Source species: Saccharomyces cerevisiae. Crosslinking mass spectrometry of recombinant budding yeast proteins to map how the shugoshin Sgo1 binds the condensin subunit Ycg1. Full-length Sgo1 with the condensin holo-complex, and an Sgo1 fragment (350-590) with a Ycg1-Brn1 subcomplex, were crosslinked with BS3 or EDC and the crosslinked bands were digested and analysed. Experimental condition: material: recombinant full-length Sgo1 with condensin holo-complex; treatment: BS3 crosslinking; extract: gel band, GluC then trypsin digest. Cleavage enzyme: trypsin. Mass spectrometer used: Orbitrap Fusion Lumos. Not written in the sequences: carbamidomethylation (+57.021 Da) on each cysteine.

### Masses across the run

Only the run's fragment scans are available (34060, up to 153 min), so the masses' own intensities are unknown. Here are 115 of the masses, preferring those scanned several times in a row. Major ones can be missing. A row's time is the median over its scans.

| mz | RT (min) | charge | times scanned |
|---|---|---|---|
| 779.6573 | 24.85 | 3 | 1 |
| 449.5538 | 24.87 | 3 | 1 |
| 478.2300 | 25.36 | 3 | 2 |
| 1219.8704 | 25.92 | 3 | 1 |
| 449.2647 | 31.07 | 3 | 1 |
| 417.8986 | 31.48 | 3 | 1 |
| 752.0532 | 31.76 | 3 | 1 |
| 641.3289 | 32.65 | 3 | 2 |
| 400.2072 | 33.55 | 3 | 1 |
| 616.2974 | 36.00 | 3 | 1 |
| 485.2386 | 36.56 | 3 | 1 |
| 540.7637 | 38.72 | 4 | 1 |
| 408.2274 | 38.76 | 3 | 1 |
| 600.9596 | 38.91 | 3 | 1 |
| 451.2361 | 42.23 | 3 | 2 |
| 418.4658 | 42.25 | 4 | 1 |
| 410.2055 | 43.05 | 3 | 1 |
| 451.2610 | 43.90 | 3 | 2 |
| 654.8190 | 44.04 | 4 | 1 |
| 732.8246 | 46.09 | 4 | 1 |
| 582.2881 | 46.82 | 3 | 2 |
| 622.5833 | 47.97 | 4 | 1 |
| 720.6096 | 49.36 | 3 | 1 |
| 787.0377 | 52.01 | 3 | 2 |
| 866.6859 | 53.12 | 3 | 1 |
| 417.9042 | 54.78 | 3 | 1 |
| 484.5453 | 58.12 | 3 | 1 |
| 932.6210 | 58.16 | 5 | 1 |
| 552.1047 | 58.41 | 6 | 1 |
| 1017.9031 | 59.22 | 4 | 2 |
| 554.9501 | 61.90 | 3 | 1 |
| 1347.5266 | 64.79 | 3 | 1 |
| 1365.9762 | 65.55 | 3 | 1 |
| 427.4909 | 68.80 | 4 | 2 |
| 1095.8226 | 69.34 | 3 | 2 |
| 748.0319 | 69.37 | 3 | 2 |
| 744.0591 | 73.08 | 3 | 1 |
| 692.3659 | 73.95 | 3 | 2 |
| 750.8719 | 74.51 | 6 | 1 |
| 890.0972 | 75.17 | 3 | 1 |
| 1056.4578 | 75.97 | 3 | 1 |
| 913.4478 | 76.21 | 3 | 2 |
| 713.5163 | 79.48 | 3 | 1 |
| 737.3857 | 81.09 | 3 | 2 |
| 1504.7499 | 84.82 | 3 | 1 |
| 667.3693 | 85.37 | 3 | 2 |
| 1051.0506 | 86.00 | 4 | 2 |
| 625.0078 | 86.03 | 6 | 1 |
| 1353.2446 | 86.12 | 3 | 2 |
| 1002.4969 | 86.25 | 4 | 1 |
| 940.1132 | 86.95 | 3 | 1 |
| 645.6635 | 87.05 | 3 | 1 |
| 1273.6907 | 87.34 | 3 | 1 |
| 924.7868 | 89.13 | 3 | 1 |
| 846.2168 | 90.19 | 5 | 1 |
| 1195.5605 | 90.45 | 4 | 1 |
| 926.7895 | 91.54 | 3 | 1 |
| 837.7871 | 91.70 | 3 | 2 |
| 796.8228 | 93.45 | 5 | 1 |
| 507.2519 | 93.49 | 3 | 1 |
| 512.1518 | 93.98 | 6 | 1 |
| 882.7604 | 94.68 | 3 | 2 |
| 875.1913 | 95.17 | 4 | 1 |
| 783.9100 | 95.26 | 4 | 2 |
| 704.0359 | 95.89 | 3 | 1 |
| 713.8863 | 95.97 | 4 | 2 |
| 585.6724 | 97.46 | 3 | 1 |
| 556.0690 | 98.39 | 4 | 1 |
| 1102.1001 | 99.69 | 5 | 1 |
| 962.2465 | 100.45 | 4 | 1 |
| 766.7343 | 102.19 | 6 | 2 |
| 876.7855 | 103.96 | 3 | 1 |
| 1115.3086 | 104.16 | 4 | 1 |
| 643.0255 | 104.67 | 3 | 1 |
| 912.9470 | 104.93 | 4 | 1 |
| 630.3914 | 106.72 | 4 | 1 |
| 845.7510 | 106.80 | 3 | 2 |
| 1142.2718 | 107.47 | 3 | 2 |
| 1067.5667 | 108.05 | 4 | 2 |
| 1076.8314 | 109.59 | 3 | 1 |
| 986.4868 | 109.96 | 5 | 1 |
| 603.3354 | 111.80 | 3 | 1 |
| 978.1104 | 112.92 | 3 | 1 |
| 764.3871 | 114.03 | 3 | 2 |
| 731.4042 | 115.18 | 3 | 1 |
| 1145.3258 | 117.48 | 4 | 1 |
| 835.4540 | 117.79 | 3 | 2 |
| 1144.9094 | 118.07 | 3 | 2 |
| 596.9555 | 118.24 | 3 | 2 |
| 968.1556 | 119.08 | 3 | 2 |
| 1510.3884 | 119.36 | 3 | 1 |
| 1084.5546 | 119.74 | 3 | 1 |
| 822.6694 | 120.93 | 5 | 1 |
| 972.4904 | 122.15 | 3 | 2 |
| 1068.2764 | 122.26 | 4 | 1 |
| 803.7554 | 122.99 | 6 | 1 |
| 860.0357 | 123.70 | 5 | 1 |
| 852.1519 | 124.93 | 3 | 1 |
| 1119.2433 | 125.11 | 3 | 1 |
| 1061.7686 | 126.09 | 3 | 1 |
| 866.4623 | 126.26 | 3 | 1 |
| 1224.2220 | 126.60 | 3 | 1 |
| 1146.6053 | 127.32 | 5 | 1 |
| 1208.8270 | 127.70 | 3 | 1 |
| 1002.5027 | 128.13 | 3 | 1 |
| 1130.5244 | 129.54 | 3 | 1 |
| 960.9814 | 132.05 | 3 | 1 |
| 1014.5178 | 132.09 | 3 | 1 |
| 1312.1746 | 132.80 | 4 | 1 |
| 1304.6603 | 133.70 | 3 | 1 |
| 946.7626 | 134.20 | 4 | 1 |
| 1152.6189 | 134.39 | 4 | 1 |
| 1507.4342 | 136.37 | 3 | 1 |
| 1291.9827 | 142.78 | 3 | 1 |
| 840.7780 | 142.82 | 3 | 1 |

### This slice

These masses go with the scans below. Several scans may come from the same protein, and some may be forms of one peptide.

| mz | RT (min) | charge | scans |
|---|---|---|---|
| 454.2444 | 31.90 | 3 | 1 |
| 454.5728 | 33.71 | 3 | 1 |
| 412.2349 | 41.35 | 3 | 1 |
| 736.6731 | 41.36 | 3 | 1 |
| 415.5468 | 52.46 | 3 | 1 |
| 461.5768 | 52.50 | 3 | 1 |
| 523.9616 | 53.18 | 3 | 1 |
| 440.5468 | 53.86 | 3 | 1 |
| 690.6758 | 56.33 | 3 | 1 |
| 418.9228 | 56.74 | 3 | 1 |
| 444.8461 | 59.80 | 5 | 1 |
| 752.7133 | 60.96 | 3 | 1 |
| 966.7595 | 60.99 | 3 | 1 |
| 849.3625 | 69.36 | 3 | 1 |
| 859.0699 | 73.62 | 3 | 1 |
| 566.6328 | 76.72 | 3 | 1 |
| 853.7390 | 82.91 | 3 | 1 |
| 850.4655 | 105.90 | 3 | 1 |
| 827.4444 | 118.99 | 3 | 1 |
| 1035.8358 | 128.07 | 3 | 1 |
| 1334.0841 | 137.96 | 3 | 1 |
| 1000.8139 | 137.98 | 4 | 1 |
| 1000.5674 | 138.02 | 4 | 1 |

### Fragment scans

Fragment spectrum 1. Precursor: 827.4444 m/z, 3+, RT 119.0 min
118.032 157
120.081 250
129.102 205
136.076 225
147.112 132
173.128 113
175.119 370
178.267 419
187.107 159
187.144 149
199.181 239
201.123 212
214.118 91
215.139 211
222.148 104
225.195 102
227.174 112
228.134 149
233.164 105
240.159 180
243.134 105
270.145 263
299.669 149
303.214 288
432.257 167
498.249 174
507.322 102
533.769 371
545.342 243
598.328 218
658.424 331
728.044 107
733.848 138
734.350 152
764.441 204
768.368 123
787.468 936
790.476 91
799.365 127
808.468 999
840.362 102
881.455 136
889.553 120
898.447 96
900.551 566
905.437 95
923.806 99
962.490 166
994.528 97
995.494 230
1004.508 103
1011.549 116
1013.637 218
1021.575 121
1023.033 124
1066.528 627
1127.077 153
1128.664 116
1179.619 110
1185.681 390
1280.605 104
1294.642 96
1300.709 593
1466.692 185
Best match: STSDSFGTPPVLGVLNVPLPPQTR at M+1 - 50%
Protein: Negative regulator of sporulation MDS3 (MDS3, P53094), if the peptide is right
Explained peaks: 175.12 -> y1, 598.33 -> y5, 299.67 -> y5^2, 808.47 -> y7, 1021.58 -> y9, 120.08 -> F immonium

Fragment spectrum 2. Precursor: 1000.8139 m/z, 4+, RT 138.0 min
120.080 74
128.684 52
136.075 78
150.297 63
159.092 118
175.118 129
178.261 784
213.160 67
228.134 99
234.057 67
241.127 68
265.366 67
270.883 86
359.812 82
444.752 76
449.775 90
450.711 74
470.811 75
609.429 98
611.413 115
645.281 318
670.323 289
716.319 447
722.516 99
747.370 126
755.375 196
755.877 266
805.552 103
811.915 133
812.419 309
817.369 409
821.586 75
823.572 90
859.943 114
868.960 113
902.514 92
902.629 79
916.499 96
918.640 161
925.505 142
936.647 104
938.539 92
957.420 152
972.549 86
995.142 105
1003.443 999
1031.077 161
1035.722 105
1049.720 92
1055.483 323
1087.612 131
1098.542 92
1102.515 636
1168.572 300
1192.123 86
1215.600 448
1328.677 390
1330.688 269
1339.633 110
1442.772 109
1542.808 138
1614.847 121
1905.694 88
Best match: AAGGQGHFTEVLNGIGIILLVLVIATLLLVWTACFYR at M+1 - 90%
Protein: Plasma membrane ATPase 1 (PMA1, P05030)
Explained peaks: 175.12 -> y1, 645.28 -> y4, 716.32 -> y5, 817.37 -> y6, 1003.44 -> y7, 1102.52 -> y8, 1215.60 -> y9, 1328.68 -> y10, 1542.81 -> y12, 1055.48 -> b11, 1168.57 -> b12, 1339.63 -> b14, 670.32 -> b14^2, 755.38 -> b16^2, 811.92 -> b17^2, 1031.08 -> b21^2, 1087.61 -> b22^2, 859.94 -> b18-17^2, 972.55 -> b20-18^2, 213.16 -> VL internal, 228.13 -> LN internal, 120.08 -> F immonium, 136.08 -> Y immonium, 159.09 -> W immonium, 755.88 -> b16^2 iso1, 812.42 -> b17^2 iso1

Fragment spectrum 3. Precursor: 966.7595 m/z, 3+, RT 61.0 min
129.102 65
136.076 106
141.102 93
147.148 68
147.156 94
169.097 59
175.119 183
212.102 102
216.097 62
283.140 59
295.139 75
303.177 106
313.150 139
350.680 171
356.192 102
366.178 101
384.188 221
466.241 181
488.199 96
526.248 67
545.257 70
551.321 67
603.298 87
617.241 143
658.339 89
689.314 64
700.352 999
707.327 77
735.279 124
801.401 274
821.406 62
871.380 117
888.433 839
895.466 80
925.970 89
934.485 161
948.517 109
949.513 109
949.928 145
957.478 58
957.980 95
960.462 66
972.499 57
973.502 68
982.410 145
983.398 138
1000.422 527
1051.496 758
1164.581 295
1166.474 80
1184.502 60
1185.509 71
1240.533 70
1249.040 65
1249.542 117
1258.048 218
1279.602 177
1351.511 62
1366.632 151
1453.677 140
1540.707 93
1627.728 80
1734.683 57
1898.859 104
Best match: APNTPSTSDEPSSSSSSDLYSTPHYQR - 99%
Protein: Negative regulator of sporulation MDS3 (MDS3, P53094)
Explained peaks: 175.12 -> y1, 303.18 -> y2, 466.24 -> y3, 603.30 -> y4, 700.35 -> y5, 350.68 -> y5^2, 801.40 -> y6, 888.43 -> y7, 1051.50 -> y8, 526.25 -> y8^2, 1164.58 -> y9, 1279.60 -> y10, 1366.63 -> y11, 1453.68 -> y12, 1540.71 -> y13, 1627.73 -> y14, 1898.86 -> y17, 949.93 -> y17^2, 1258.05 -> y23^2, 169.10 -> b2, 283.14 -> b3, 384.19 -> b4, 871.38 -> b9, 1000.42 -> b10, 1184.50 -> b12, 1734.68 -> b18, 1249.04 -> y23-18^2, 1249.54 -> y23-17^2, 366.18 -> b4-18, 982.41 -> b10-18, 983.40 -> b10-17, 141.10 -> a2, 356.19 -> a4, 212.10 -> PN internal, 216.10 -> NT internal, 295.14 -> PNT-18 internal, 313.15 -> PNT internal, 488.20 -> PSTSD internal, 617.24 -> PSTSDE internal, 136.08 -> Y immonium, 1185.51 -> b12 iso1

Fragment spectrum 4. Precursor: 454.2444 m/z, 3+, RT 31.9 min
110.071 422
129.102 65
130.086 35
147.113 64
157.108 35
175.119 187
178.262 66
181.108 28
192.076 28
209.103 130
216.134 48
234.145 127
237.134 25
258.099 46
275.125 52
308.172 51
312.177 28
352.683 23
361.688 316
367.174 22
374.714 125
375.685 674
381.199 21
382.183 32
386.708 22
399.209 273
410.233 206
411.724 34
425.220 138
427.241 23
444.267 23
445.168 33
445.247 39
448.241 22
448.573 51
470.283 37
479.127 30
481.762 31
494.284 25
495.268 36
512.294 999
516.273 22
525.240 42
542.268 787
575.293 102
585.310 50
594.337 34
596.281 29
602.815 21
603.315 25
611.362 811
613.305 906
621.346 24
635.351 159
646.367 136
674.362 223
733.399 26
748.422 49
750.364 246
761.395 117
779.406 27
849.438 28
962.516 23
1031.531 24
Best match: RVNGDAHVISHR - 99%
Protein: Phosphatidylethanolamine N-methyltransferase (CHO2, P05374)
Explained peaks: 175.12 -> y1, 312.18 -> y2, 399.21 -> y3, 512.29 -> y4, 611.36 -> y5, 748.42 -> y6, 374.71 -> y6^2, 410.23 -> y7^2, 602.82 -> y11^2, 427.24 -> b4, 542.27 -> b5, 613.31 -> b6, 750.36 -> b7, 375.69 -> b7^2, 849.44 -> b8, 425.22 -> b8^2, 962.52 -> b9, 481.76 -> b9^2, 157.11 -> y1-18, 381.20 -> y3-18, 382.18 -> y3-17, 494.28 -> y4-18, 495.27 -> y4-17, 594.34 -> y5-17, 525.24 -> b5-17, 596.28 -> b6-17, 367.17 -> b7-17^2, 1031.53 -> b10-18, 516.27 -> b10-18^2, 585.31 -> a6, 448.24 -> precursor-18^3, 448.57 -> precursor-17^3, 181.11 -> AH-28 internal, 209.10 -> AH internal, 237.13 -> HV internal, 308.17 -> AHV internal, 110.07 -> H immonium, 603.32 -> y11^2 iso1

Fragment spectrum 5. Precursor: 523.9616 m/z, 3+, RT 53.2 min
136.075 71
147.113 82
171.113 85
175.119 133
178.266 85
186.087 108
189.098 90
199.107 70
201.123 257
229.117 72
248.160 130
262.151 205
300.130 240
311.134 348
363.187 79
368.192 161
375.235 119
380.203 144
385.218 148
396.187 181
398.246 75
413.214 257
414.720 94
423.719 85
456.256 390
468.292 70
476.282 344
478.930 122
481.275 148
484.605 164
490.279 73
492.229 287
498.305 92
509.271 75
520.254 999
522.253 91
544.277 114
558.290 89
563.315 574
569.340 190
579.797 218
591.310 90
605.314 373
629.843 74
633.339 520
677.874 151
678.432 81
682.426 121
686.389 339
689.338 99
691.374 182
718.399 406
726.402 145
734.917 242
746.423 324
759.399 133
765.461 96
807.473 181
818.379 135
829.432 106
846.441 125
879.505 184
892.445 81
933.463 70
Best match: TPLRPISNQSTLSR - 99%
Protein: Serine/threonine-protein kinase Haspin homolog ALK2 (ALK2, P32789)
Explained peaks: 175.12 -> y1, 262.15 -> y2, 375.24 -> y3, 476.28 -> y4, 563.32 -> y5, 691.37 -> y6, 892.45 -> y8, 629.84 -> y11^2, 686.39 -> y12^2, 734.92 -> y13^2, 490.28 -> y13^3, 199.11 -> b2, 468.29 -> b4, 678.43 -> b6, 765.46 -> b7, 879.51 -> b8, 677.87 -> y12-17^2, 726.40 -> y13-17^2, 171.11 -> a2

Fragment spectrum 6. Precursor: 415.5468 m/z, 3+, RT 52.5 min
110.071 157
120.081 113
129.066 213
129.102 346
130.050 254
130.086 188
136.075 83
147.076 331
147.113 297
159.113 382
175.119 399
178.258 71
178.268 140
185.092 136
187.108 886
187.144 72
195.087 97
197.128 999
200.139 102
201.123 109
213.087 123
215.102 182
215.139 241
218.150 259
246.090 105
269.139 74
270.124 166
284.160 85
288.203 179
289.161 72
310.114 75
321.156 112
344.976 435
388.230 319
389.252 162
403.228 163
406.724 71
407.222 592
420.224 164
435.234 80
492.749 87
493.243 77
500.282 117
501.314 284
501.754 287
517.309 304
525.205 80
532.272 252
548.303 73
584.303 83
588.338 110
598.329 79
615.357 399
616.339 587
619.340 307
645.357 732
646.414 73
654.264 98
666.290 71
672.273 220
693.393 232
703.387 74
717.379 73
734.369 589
Best match: EIDGHTNFIAK - 90%
Protein: Dipeptidyl aminopeptidase A (STE13, P33894)
Explained peaks: 147.11 -> y1, 218.15 -> y2, 693.39 -> y6, 501.75 -> y9^2, 129.10 -> y1-18, 130.09 -> y1-17, 200.14 -> y2-18, 201.12 -> y2-17, 406.72 -> y7-18^2, 407.22 -> y7-17^2, 435.23 -> y8-18^2, 492.75 -> y9-18^2, 493.24 -> y9-17^2, 215.14 -> a2, 110.07 -> H immonium, 120.08 -> F immonium

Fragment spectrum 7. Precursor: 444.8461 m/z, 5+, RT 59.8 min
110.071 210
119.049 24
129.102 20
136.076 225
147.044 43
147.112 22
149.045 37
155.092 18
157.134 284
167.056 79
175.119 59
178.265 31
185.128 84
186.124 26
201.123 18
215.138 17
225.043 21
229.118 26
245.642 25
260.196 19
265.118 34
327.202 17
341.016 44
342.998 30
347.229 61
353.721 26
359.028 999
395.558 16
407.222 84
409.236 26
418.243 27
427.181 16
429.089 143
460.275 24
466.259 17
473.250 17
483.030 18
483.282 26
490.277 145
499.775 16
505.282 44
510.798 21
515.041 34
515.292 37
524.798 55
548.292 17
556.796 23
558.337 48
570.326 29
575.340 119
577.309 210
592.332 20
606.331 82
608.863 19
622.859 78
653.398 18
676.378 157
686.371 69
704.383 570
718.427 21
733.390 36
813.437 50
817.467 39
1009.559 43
Best match: not identified

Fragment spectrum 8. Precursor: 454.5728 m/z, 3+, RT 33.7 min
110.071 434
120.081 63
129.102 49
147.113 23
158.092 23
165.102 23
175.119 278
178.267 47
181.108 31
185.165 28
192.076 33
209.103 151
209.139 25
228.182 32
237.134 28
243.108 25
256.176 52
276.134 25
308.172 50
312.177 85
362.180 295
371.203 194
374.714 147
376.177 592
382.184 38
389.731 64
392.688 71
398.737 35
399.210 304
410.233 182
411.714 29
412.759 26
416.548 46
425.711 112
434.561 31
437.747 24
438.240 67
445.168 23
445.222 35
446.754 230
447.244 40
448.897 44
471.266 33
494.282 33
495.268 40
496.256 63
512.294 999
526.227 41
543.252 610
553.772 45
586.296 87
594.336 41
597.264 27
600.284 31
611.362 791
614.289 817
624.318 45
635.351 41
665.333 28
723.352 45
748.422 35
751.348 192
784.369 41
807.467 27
Against scan 4, this peptide measures about 0.99 Da heavier. The peaks in common include that scan's y1, y2, y3, y4, y5, y6, y6^2 and y7^2. Moved by the same mass, divided by the ion's charge: that scan's b5 to 543.25, b6 to 614.29, b7 to 751.35, b7^2 to 376.18, b8^2 to 425.71.
Best match: RVN[Deamidated]GDAHVISHR - 99%
Protein: Phosphatidylethanolamine N-methyltransferase (CHO2, P05374)
Explained peaks: 175.12 -> y1, 312.18 -> y2, 399.21 -> y3, 512.29 -> y4, 611.36 -> y5, 748.42 -> y6, 374.71 -> y6^2, 410.23 -> y7^2, 496.26 -> y9^2, 553.77 -> y10^2, 256.18 -> b2, 371.20 -> b3, 543.25 -> b5, 614.29 -> b6, 751.35 -> b7, 376.18 -> b7^2, 425.71 -> b8^2, 158.09 -> y1-17, 382.18 -> y3-17, 494.28 -> y4-18, 495.27 -> y4-17, 594.34 -> y5-17, 120.08 -> b2-17^2, 526.23 -> b5-17, 597.26 -> b6-17, 228.18 -> a2, 586.30 -> a6, 723.35 -> a7, 448.90 -> precursor-17^3, 181.11 -> AH-28 internal, 209.10 -> AH internal, 209.14 -> HV-28 internal, 237.13 -> HV internal, 308.17 -> AHV internal, 110.07 -> H immonium

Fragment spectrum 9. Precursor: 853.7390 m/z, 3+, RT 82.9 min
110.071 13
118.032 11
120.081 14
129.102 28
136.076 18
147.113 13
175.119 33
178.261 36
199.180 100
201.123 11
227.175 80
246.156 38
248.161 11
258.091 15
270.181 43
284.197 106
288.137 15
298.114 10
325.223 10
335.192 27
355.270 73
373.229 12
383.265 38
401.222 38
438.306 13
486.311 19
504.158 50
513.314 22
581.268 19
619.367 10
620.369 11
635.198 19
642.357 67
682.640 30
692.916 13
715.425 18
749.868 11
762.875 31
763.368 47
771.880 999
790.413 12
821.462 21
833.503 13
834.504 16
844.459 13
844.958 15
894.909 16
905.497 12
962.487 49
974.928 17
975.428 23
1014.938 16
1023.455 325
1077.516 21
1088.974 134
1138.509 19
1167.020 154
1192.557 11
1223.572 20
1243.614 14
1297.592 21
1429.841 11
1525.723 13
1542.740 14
Best match: ILGVMPCMDPPRDDTAQTVSEAR - 99%
Protein: Plasma membrane ATPase 1 (PMA1, P05030)
Explained peaks: 175.12 -> y1, 246.16 -> y2, 790.41 -> y7, 962.49 -> y9, 1077.52 -> y10, 1542.74 -> y14, 771.88 -> y14^2, 894.91 -> y16^2, 974.93 -> y17^2, 1023.46 -> y18^2, 1088.97 -> y19^2, 1138.51 -> y20^2, 1167.02 -> y21^2, 1223.57 -> y22^2, 227.18 -> b2, 284.20 -> b3, 383.27 -> b4, 1525.72 -> y14-17, 762.88 -> y14-18^2, 763.37 -> y14-17^2, 1014.94 -> y18-17^2, 199.18 -> a2, 355.27 -> a4, 201.12 -> TV internal, 258.09 -> PC internal, 270.18 -> LGV internal, 288.14 -> GVM internal, 401.22 -> LGVM internal, 504.16 -> PCMD internal, 581.27 -> PPRDD internal, 975.43 -> y17^2 iso1

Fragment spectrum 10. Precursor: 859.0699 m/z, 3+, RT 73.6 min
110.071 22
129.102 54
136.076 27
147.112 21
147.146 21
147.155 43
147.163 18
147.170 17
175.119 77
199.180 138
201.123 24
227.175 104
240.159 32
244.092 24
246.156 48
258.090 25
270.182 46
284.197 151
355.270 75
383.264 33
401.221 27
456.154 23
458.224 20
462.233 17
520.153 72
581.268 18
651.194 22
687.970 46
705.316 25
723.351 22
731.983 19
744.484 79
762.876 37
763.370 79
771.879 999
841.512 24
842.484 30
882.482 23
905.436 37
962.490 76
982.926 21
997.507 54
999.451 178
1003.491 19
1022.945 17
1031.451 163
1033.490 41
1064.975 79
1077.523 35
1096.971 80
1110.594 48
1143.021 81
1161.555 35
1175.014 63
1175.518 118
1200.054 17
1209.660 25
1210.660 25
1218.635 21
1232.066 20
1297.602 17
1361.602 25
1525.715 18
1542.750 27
Compared with scan 9, this peptide measures about 15.99 Da heavier. Shared peaks include scan 9's b3, b4, y1, y2, y9, y10, y14 and y14^2. Shifted by that mass, divided by the ion's charge: that scan's y17^2 to 982.93, y18^2 to 1031.45, y19^2 to 1096.97, y21^2 to 1175.01.
Best match: ILGVMPCM[Oxidation]DPPRDDTAQTVSEAR - 99%
Protein: Plasma membrane ATPase 1 (PMA1, P05030)
Explained peaks: 175.12 -> y1, 246.16 -> y2, 462.23 -> y4, 962.49 -> y9, 1077.52 -> y10, 723.35 -> y13^2, 1542.75 -> y14, 771.88 -> y14^2, 982.93 -> y17^2, 1031.45 -> y18^2, 1096.97 -> y19^2, 1175.01 -> y21^2, 227.18 -> b2, 284.20 -> b3, 383.26 -> b4, 1175.52 -> y11-17, 1525.72 -> y14-17, 762.88 -> y14-18^2, 763.37 -> y14-17^2, 999.45 -> y18-64^2, 1022.95 -> y18-17^2, 1064.98 -> y19-64^2, 1143.02 -> y21-64^2, 199.18 -> a2, 355.27 -> a4, 201.12 -> TV internal, 258.09 -> PC internal, 270.18 -> LGV internal, 401.22 -> LGVM internal, 520.15 -> PCM[Oxidation]D internal, 581.27 -> PPRDD internal

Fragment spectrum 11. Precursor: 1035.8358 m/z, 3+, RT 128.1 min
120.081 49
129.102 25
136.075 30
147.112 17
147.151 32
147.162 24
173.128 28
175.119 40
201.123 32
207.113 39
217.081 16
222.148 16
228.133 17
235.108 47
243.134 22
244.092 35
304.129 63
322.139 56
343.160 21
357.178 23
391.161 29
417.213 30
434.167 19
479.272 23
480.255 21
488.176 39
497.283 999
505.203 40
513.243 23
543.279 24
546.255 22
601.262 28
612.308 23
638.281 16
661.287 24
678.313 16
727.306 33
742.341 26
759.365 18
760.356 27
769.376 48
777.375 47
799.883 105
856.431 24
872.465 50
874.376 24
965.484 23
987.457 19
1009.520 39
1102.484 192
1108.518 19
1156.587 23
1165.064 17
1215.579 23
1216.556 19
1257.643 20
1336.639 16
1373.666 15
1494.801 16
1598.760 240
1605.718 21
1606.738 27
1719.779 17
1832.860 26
Best match: SFSIENVLNGDFAIPEDTFHFIDPPQR - 99%
Protein: Dipeptidyl aminopeptidase A (STE13, P33894)
Explained peaks: 175.12 -> y1, 497.28 -> y4, 612.31 -> y5, 872.47 -> y7, 1009.52 -> y8, 1156.59 -> y9, 1257.64 -> y10, 1598.76 -> y13, 799.88 -> y13^2, 856.43 -> y14^2, 965.48 -> y16^2, 1108.52 -> y19^2, 1165.06 -> y20^2, 235.11 -> b2, 322.14 -> b3, 678.31 -> b6, 777.38 -> b7, 479.27 -> y4-18, 480.26 -> y4-17, 742.34 -> y12-18^2, 304.13 -> b3-18, 417.21 -> b4-18, 546.26 -> b5-18, 661.29 -> b6-17, 759.37 -> b7-18, 760.36 -> b7-17, 207.11 -> a2, 173.13 -> SI-28 internal, 201.12 -> SI internal, 217.08 -> DT internal, 228.13 -> LN internal, 243.13 -> IE internal, 244.09 -> EN internal, 343.16 -> ENV internal, 357.18 -> IEN internal, 391.16 -> GDFA internal, 434.17 -> NGDF internal, 513.24 -> HFID internal, 727.31 -> PEDTFH internal, 120.08 -> F immonium

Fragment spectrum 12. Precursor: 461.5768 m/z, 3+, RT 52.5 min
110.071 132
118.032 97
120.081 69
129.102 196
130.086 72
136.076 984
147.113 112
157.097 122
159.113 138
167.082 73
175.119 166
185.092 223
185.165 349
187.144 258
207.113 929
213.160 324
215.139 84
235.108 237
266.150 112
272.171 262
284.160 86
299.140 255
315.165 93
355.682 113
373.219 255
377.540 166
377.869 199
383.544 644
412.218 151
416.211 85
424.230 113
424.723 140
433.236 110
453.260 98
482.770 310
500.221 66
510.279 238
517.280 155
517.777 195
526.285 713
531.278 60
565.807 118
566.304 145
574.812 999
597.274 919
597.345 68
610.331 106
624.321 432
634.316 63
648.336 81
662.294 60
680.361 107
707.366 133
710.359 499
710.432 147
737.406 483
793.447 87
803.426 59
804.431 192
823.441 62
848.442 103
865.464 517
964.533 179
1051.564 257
Best match: YAPSVQLNHTPR - 99%
Protein: Histone deacetylase RPD3 (RPD3, P32561)
Explained peaks: 175.12 -> y1, 272.17 -> y2, 373.22 -> y3, 510.28 -> y4, 624.32 -> y5, 737.41 -> y6, 865.46 -> y7, 433.24 -> y7^2, 964.53 -> y8, 482.77 -> y8^2, 1051.56 -> y9, 526.29 -> y9^2, 574.81 -> y10^2, 383.54 -> y10^3, 610.33 -> y11^2, 235.11 -> b2, 848.44 -> y7-17, 424.23 -> y7-18^2, 424.72 -> y7-17^2, 517.28 -> y9-18^2, 517.78 -> y9-17^2, 565.81 -> y10-18^2, 566.30 -> y10-17^2, 207.11 -> a2, 157.10 -> PS-28 internal, 167.08 -> PS-18 internal, 185.09 -> PS internal, 266.15 -> PSV-18 internal, 284.16 -> PSV internal, 315.17 -> SVQ internal, 412.22 -> PSVQ internal, 110.07 -> H immonium, 136.08 -> Y immonium

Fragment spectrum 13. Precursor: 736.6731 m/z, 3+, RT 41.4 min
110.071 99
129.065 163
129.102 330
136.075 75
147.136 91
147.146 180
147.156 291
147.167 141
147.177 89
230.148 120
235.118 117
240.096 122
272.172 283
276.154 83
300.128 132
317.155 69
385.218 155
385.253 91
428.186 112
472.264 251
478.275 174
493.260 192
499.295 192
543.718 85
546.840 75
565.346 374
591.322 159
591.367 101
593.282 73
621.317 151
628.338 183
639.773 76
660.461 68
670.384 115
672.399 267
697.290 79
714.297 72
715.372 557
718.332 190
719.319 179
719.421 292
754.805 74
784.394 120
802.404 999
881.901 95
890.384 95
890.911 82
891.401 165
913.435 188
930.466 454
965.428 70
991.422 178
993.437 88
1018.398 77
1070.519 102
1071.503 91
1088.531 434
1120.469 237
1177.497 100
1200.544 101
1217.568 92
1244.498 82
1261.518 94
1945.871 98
Best match: AGGNQPHNNTEGTQSSENLPR - 99%
Protein: Protein BOP3 (BOP3, P53958)
Explained peaks: 272.17 -> y2, 385.25 -> y3, 499.30 -> y4, 628.34 -> y5, 715.37 -> y6, 802.40 -> y7, 930.47 -> y8, 1088.53 -> y10, 1217.57 -> y11, 890.91 -> y16^2, 129.07 -> b2, 300.13 -> b4, 428.19 -> b5, 890.38 -> b9, 991.42 -> b10, 1120.47 -> b11, 1177.50 -> b12, 639.77 -> b13^2, 784.39 -> y7-18, 913.44 -> y8-17, 1070.52 -> y10-18, 1071.50 -> y10-17, 1200.54 -> y11-17, 881.90 -> y16-18^2, 1261.52 -> b13-17, 235.12 -> PH internal, 110.07 -> H immonium

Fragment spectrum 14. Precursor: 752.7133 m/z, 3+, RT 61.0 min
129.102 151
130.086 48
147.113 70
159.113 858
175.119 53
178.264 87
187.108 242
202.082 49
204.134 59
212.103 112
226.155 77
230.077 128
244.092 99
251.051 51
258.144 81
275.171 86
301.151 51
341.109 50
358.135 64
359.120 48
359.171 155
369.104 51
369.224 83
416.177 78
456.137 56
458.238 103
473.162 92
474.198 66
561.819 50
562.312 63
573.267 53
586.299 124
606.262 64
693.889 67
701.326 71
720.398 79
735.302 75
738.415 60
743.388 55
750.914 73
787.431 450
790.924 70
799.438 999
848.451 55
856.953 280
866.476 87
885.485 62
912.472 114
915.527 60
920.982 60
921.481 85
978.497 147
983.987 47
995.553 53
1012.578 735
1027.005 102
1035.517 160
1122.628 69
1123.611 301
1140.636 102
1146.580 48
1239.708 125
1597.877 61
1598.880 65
Best match: SVNDQDPNFVQPKPTNSLQK - 99%
Protein: Serine/threonine-protein kinase Haspin homolog ALK2 (ALK2, P32789)
Explained peaks: 147.11 -> y1, 275.17 -> y2, 787.43 -> y7, 915.53 -> y8, 1012.58 -> y9, 1140.64 -> y10, 1239.71 -> y11, 693.89 -> y12^2, 750.91 -> y13^2, 1597.88 -> y14, 799.44 -> y14^2, 856.95 -> y15^2, 920.98 -> y16^2, 978.50 -> y17^2, 1035.52 -> y18^2, 187.11 -> b2, 301.15 -> b3, 416.18 -> b4, 129.10 -> y1-18, 130.09 -> y1-17, 258.14 -> y2-17, 995.55 -> y9-17, 1122.63 -> y10-18, 1123.61 -> y10-17, 561.82 -> y10-18^2, 562.31 -> y10-17^2, 790.92 -> y14-17^2, 912.47 -> y16-17^2, 1027.01 -> y18-17^2, 159.11 -> a2, 202.08 -> NS internal, 212.10 -> PN internal, 226.16 -> PK internal, 230.08 -> ND internal, 244.09 -> DQ internal, 358.14 -> NDQ internal, 359.12 -> DQD internal, 359.17 -> PNF internal, 458.24 -> PNFV internal, 473.16 -> NDQD internal, 474.20 -> DPNF internal, 586.30 -> PNFVQ internal, 921.48 -> y16^2 iso1, 1598.88 -> y14 iso1

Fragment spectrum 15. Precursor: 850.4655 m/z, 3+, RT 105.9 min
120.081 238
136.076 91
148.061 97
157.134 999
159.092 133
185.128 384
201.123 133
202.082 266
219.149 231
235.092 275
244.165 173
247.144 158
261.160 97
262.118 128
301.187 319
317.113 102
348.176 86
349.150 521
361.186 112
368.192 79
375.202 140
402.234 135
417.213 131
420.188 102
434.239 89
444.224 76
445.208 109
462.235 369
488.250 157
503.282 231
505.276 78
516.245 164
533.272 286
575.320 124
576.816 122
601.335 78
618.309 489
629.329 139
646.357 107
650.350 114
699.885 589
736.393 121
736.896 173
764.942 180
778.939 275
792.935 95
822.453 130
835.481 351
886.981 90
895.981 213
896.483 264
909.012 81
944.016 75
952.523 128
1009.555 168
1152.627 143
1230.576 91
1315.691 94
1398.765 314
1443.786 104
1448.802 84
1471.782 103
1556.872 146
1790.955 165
Best match: not identified

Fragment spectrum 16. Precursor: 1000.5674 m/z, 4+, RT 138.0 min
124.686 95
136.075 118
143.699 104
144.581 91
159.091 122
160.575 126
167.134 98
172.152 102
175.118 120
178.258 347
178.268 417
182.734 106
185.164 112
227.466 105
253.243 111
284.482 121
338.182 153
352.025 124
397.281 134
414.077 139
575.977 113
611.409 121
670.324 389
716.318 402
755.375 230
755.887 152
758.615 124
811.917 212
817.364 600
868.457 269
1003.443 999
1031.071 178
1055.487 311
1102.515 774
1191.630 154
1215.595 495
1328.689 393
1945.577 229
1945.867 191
Best match: AAGGQGHFTEVLNGIGIILLVLVIATLLLVWTACFYR - 90%
Protein: Plasma membrane ATPase 1 (PMA1, P05030)
Explained peaks: 175.12 -> y1, 338.18 -> y2, 716.32 -> y5, 817.36 -> y6, 1003.44 -> y7, 1102.52 -> y8, 1215.60 -> y9, 1328.69 -> y10, 1055.49 -> b11, 670.32 -> b14^2, 755.38 -> b16^2, 811.92 -> b17^2, 868.46 -> b18^2, 1031.07 -> b21^2, 397.28 -> IGII internal, 136.08 -> Y immonium, 159.09 -> W immonium

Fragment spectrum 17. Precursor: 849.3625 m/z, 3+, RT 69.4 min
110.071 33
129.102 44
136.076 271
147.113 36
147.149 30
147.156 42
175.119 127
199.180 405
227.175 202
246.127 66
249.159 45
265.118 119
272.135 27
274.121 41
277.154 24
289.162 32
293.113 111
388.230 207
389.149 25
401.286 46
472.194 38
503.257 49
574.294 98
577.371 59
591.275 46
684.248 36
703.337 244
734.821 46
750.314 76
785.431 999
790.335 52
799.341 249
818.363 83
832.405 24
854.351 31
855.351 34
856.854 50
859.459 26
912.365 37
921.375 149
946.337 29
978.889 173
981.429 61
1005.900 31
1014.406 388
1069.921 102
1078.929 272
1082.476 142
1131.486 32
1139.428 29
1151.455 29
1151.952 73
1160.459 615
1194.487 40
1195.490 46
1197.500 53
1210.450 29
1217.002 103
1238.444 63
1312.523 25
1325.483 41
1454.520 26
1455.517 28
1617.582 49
Best match: LLYEADEDERDDTYDEADVNR - 99%
Protein: RQC trigger complex subunit CUE3 (CUE3, P53137)
Explained peaks: 175.12 -> y1, 289.16 -> y2, 388.23 -> y3, 503.26 -> y4, 574.29 -> y5, 703.34 -> y6, 818.36 -> y7, 981.43 -> y8, 1082.48 -> y9, 1197.50 -> y10, 1312.52 -> y11, 734.82 -> y12^2, 799.34 -> y13^2, 856.85 -> y14^2, 921.38 -> y15^2, 978.89 -> y16^2, 1014.41 -> y17^2, 1078.93 -> y18^2, 1160.46 -> y19^2, 1217.00 -> y20^2, 227.18 -> b2, 272.14 -> y2-17, 790.34 -> y13-18^2, 912.37 -> y15-18^2, 1005.90 -> y17-17^2, 1069.92 -> y18-18^2, 1151.46 -> y19-18^2, 1151.95 -> y19-17^2, 199.18 -> a2, 249.16 -> LY-28 internal, 265.12 -> TY internal, 277.15 -> LY internal, 293.11 -> YE internal, 136.08 -> Y immonium

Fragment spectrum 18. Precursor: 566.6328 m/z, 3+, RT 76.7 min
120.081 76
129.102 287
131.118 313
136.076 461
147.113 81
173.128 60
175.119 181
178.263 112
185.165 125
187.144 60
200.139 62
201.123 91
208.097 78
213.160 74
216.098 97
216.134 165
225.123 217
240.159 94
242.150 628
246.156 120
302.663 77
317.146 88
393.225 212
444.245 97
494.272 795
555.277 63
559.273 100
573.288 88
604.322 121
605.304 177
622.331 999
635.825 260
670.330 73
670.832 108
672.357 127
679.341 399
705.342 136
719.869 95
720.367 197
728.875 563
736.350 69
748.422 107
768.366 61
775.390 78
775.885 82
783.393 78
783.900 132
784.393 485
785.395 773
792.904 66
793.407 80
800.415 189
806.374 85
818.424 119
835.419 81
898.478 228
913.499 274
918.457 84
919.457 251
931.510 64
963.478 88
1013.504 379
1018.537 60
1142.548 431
Best match: LQVSKEDLYQTFAR - 99%
Protein: Elongation factor 2 (EFT1, P32324)
Explained peaks: 175.12 -> y1, 246.16 -> y2, 393.23 -> y3, 494.27 -> y4, 622.33 -> y5, 785.40 -> y6, 898.48 -> y7, 1013.50 -> y8, 1142.55 -> y9, 635.83 -> y10^2, 679.34 -> y11^2, 728.88 -> y12^2, 792.90 -> y13^2, 242.15 -> b2, 800.42 -> b7, 913.50 -> b8, 604.32 -> y5-18, 605.30 -> y5-17, 302.66 -> y5-18^2, 768.37 -> y6-17, 670.33 -> y11-18^2, 670.83 -> y11-17^2, 719.87 -> y12-18^2, 720.37 -> y12-17^2, 783.90 -> y13-18^2, 784.39 -> y13-17^2, 225.12 -> b2-17, 783.39 -> b7-17, 216.13 -> SK internal, 444.25 -> VSKE internal, 120.08 -> F immonium, 136.08 -> Y immonium, 793.41 -> y13^2 iso1

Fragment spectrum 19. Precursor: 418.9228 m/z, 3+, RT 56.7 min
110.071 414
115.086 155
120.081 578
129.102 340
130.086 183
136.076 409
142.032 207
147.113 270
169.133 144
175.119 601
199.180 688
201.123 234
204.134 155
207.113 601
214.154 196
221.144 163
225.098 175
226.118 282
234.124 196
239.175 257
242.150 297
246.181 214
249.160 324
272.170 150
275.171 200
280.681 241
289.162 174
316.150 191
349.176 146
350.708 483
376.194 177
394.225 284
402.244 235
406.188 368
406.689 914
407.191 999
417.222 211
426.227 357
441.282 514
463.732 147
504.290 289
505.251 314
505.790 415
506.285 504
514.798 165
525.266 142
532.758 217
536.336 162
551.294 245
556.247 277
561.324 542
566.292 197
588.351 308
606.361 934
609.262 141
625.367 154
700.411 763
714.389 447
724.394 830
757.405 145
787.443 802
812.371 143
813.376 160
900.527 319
Best match: QILIGVAYLHK - 35%
Protein: Serine/threonine-protein kinase STE11 (STE11, P23561), if the peptide is right
Explained peaks: 147.11 -> y1, 787.44 -> y7, 394.23 -> y7^2, 900.53 -> y8, 242.15 -> b2, 129.10 -> y1-18, 130.09 -> y1-17, 214.15 -> a2, 110.07 -> H immonium, 136.08 -> Y immonium

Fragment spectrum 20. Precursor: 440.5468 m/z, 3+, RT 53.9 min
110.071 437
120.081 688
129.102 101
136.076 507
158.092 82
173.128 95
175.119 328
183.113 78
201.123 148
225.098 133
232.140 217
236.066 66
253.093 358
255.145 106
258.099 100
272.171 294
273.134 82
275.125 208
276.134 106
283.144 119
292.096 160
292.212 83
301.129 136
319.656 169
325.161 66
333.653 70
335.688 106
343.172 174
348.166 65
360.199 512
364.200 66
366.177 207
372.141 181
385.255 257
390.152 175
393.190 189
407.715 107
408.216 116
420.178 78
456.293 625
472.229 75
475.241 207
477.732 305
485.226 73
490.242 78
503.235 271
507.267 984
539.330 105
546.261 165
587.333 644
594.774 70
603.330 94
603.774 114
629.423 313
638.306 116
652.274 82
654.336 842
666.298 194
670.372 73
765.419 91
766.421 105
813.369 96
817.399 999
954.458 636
Best match: LDHHYFFQGR - 99%
Protein: Serine/threonine-protein kinase Haspin homolog ALK2 (ALK2, P32789)
Explained peaks: 175.12 -> y1, 232.14 -> y2, 360.20 -> y3, 507.27 -> y4, 654.34 -> y5, 817.40 -> y6, 954.46 -> y7, 477.73 -> y7^2, 546.26 -> y8^2, 603.77 -> y9^2, 366.18 -> b3, 503.24 -> b4, 666.30 -> b5, 333.65 -> b5^2, 813.37 -> b6, 158.09 -> y1-17, 343.17 -> y3-17, 490.24 -> y4-17, 594.77 -> y9-18^2, 348.17 -> b3-18, 485.23 -> b4-18, 201.12 -> a2, 475.24 -> a4, 638.31 -> a5, 225.10 -> DH-28 internal, 253.09 -> DH internal, 273.13 -> HY-28 internal, 275.13 -> HH internal, 276.13 -> FQ internal, 301.13 -> HY internal, 390.15 -> DHH internal, 110.07 -> H immonium, 120.08 -> F immonium, 136.08 -> Y immonium

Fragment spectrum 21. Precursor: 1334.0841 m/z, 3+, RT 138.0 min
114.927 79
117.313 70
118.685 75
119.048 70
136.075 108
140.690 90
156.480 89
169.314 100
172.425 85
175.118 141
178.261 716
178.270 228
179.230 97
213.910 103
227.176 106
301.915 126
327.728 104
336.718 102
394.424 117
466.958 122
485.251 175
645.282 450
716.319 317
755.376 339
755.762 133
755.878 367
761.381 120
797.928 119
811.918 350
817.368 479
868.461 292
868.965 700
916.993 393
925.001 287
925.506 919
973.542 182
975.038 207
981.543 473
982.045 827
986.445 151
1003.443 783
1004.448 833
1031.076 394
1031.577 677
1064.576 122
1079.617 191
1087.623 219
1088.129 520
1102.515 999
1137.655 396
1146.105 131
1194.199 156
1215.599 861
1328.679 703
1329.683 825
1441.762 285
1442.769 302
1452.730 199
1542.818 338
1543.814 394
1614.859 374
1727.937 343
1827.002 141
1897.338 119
Best match: AAGGQGHFTEVLNGIGIILLVLVIATLLLVWTACFYR at M+1 - 99%
Protein: Plasma membrane ATPase 1 (PMA1, P05030)
Explained peaks: 175.12 -> y1, 485.25 -> y3, 645.28 -> y4, 716.32 -> y5, 817.37 -> y6, 1003.44 -> y7, 1102.52 -> y8, 1215.60 -> y9, 1328.68 -> y10, 1441.76 -> y11, 1542.82 -> y12, 1452.73 -> b15, 755.38 -> b16^2, 811.92 -> b17^2, 868.46 -> b18^2, 925.00 -> b19^2, 981.54 -> b20^2, 1031.08 -> b21^2, 1087.62 -> b22^2, 227.18 -> II internal, 136.08 -> Y immonium, 755.88 -> b16^2 iso1, 868.97 -> b18^2 iso1, 925.51 -> b19^2 iso1, 982.05 -> b20^2 iso1, 1004.45 -> y7 iso1, 1031.58 -> b21^2 iso1, 1088.13 -> b22^2 iso1, 1329.68 -> y10 iso1, 1442.77 -> y11 iso1, 1543.81 -> y12 iso1

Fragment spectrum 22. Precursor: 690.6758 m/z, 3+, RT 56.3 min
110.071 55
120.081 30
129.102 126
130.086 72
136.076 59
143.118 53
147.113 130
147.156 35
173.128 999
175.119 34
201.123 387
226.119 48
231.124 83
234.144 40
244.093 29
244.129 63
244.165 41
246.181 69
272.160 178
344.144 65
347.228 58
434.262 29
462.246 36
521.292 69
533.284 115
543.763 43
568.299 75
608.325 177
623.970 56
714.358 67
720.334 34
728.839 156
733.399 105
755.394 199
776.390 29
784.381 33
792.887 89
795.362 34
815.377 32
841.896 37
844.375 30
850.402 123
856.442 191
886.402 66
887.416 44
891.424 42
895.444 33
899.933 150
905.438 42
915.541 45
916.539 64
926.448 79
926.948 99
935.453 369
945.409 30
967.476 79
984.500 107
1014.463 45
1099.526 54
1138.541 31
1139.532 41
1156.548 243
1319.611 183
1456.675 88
Best match: SLAVDKHYGDQTFSSSTVK - 99%
Protein: Plasma membrane ATPase 1 (PMA1, P05030)
Explained peaks: 147.11 -> y1, 246.18 -> y2, 347.23 -> y3, 434.26 -> y4, 521.29 -> y5, 608.33 -> y6, 755.39 -> y7, 856.44 -> y8, 984.50 -> y9, 1099.53 -> y10, 1156.55 -> y11, 1319.61 -> y12, 1456.68 -> y13, 728.84 -> y13^2, 792.89 -> y14^2, 850.40 -> y15^2, 899.93 -> y16^2, 935.45 -> y17^2, 623.97 -> y17^3, 201.12 -> b2, 272.16 -> b3, 543.76 -> b10^2, 129.10 -> y1-18, 130.09 -> y1-17, 967.48 -> y9-17, 1138.54 -> y11-18, 1139.53 -> y11-17, 891.42 -> y16-17^2, 926.45 -> y17-18^2, 926.95 -> y17-17^2, 733.40 -> b7-18, 173.13 -> a2, 244.17 -> a3, 244.09 -> DQ internal, 244.13 -> DK internal, 110.07 -> H immonium, 120.08 -> F immonium, 136.08 -> Y immonium

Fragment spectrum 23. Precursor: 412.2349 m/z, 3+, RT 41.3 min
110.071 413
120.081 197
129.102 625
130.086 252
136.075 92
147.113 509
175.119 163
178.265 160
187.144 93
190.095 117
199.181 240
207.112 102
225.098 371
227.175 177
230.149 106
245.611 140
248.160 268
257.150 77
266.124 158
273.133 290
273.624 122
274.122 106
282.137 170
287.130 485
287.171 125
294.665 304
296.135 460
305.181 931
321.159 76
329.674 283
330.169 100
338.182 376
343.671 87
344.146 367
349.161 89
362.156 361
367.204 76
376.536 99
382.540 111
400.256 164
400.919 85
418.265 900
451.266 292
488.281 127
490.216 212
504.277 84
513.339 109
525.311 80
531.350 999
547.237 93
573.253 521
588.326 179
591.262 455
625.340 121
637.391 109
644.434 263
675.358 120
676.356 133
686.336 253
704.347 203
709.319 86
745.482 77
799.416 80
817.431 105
Best match: SHHQTILLGTK - 99%
Protein: Negative regulator of sporulation MDS3 (MDS3, P53094)
Explained peaks: 147.11 -> y1, 248.16 -> y2, 305.18 -> y3, 418.27 -> y4, 531.35 -> y5, 644.43 -> y6, 745.48 -> y7, 225.10 -> b2, 362.16 -> b3, 490.22 -> b4, 245.61 -> b4^2, 591.26 -> b5, 296.14 -> b5^2, 704.35 -> b6, 817.43 -> b7, 129.10 -> y1-18, 130.09 -> y1-17, 230.15 -> y2-18, 287.17 -> y3-18, 400.26 -> y4-18, 513.34 -> y5-18, 344.15 -> b3-18, 573.25 -> b5-18, 287.13 -> b5-18^2, 686.34 -> b6-18, 343.67 -> b6-18^2, 799.42 -> b7-18, 676.36 -> a6, 199.18 -> IL-28 internal, 227.18 -> IL internal, 266.12 -> HQ internal, 110.07 -> H immonium

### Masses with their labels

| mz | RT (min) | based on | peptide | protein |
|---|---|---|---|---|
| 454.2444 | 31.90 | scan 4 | RVNGDAHVISHR | CHO2 |
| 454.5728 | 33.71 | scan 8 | RVN[Deamidated]GDAHVISHR | CHO2 |
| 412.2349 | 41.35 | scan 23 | SHHQTILLGTK | MDS3 |
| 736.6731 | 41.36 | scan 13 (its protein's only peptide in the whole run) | AGGNQPHNNTEGTQSSENLPR | BOP3 (rests on one peptide) |
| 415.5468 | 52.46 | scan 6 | EIDGHTNFIAK | STE13 |
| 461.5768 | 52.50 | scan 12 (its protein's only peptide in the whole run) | YAPSVQLNHTPR | RPD3 (rests on one peptide) |
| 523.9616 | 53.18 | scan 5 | TPLRPISNQSTLSR | ALK2 |
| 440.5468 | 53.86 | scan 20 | LDHHYFFQGR | ALK2 |
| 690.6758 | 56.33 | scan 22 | SLAVDKHYGDQTFSSSTVK | PMA1 |
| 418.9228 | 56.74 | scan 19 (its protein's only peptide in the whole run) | QILIGVAYLHK (only a guess) | STE11, if the peptide is right (rests on one peptide) |
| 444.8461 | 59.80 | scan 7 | no label | - |
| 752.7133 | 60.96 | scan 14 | SVNDQDPNFVQPKPTNSLQK | ALK2 |
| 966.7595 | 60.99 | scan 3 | APNTPSTSDEPSSSSSSDLYSTPHYQR | MDS3 |
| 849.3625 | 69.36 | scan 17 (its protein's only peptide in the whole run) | LLYEADEDERDDTYDEADVNR | CUE3 (rests on one peptide) |
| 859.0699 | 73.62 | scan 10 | ILGVMPCM[Oxidation]DPPRDDTAQTVSEAR | PMA1 |
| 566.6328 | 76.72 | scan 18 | LQVSKEDLYQTFAR | EFT1 |
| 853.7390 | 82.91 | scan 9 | ILGVMPCMDPPRDDTAQTVSEAR | PMA1 |
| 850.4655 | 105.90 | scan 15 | no label | - |
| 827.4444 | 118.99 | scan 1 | STSDSFGTPPVLGVLNVPLPPQTR at M+1 (uncertain) | MDS3, if the peptide is right |
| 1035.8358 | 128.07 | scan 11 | SFSIENVLNGDFAIPEDTFHFIDPPQR | STE13 |
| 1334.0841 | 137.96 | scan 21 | AAGGQGHFTEVLNGIGIILLVLVIATLLLVWTACFYR at M+1 | PMA1 |
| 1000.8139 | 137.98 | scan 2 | AAGGQGHFTEVLNGIGIILLVLVIATLLLVWTACFYR at M+1 | PMA1 |
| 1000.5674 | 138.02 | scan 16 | AAGGQGHFTEVLNGIGIILLVLVIATLLLVWTACFYR | PMA1 |

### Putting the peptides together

- Scans 2, 9, 10, 16, 21 and 22: 3 peptides of Plasma membrane ATPase 1 (PMA1, P05030). These scans cover residues 234-252, 279-315 and 526-548 of its 918 residues.
- Scans 3 and 23: 2 peptides of Negative regulator of sporulation MDS3 (MDS3, P53094). These scans cover residues 424-434 and 655-681 of its 1487 residues. Scan 1 may belong here too.
- Scans 5, 14 and 20: 3 peptides of Serine/threonine-protein kinase Haspin homolog ALK2 (ALK2, P32789). These scans cover residues 151-164, 231-250 and 568-577 of its 676 residues.
- Scans 6 and 11: 2 peptides of Dipeptidyl aminopeptidase A (STE13, P33894). These scans cover residues 164-190 and 206-216 of its 931 residues.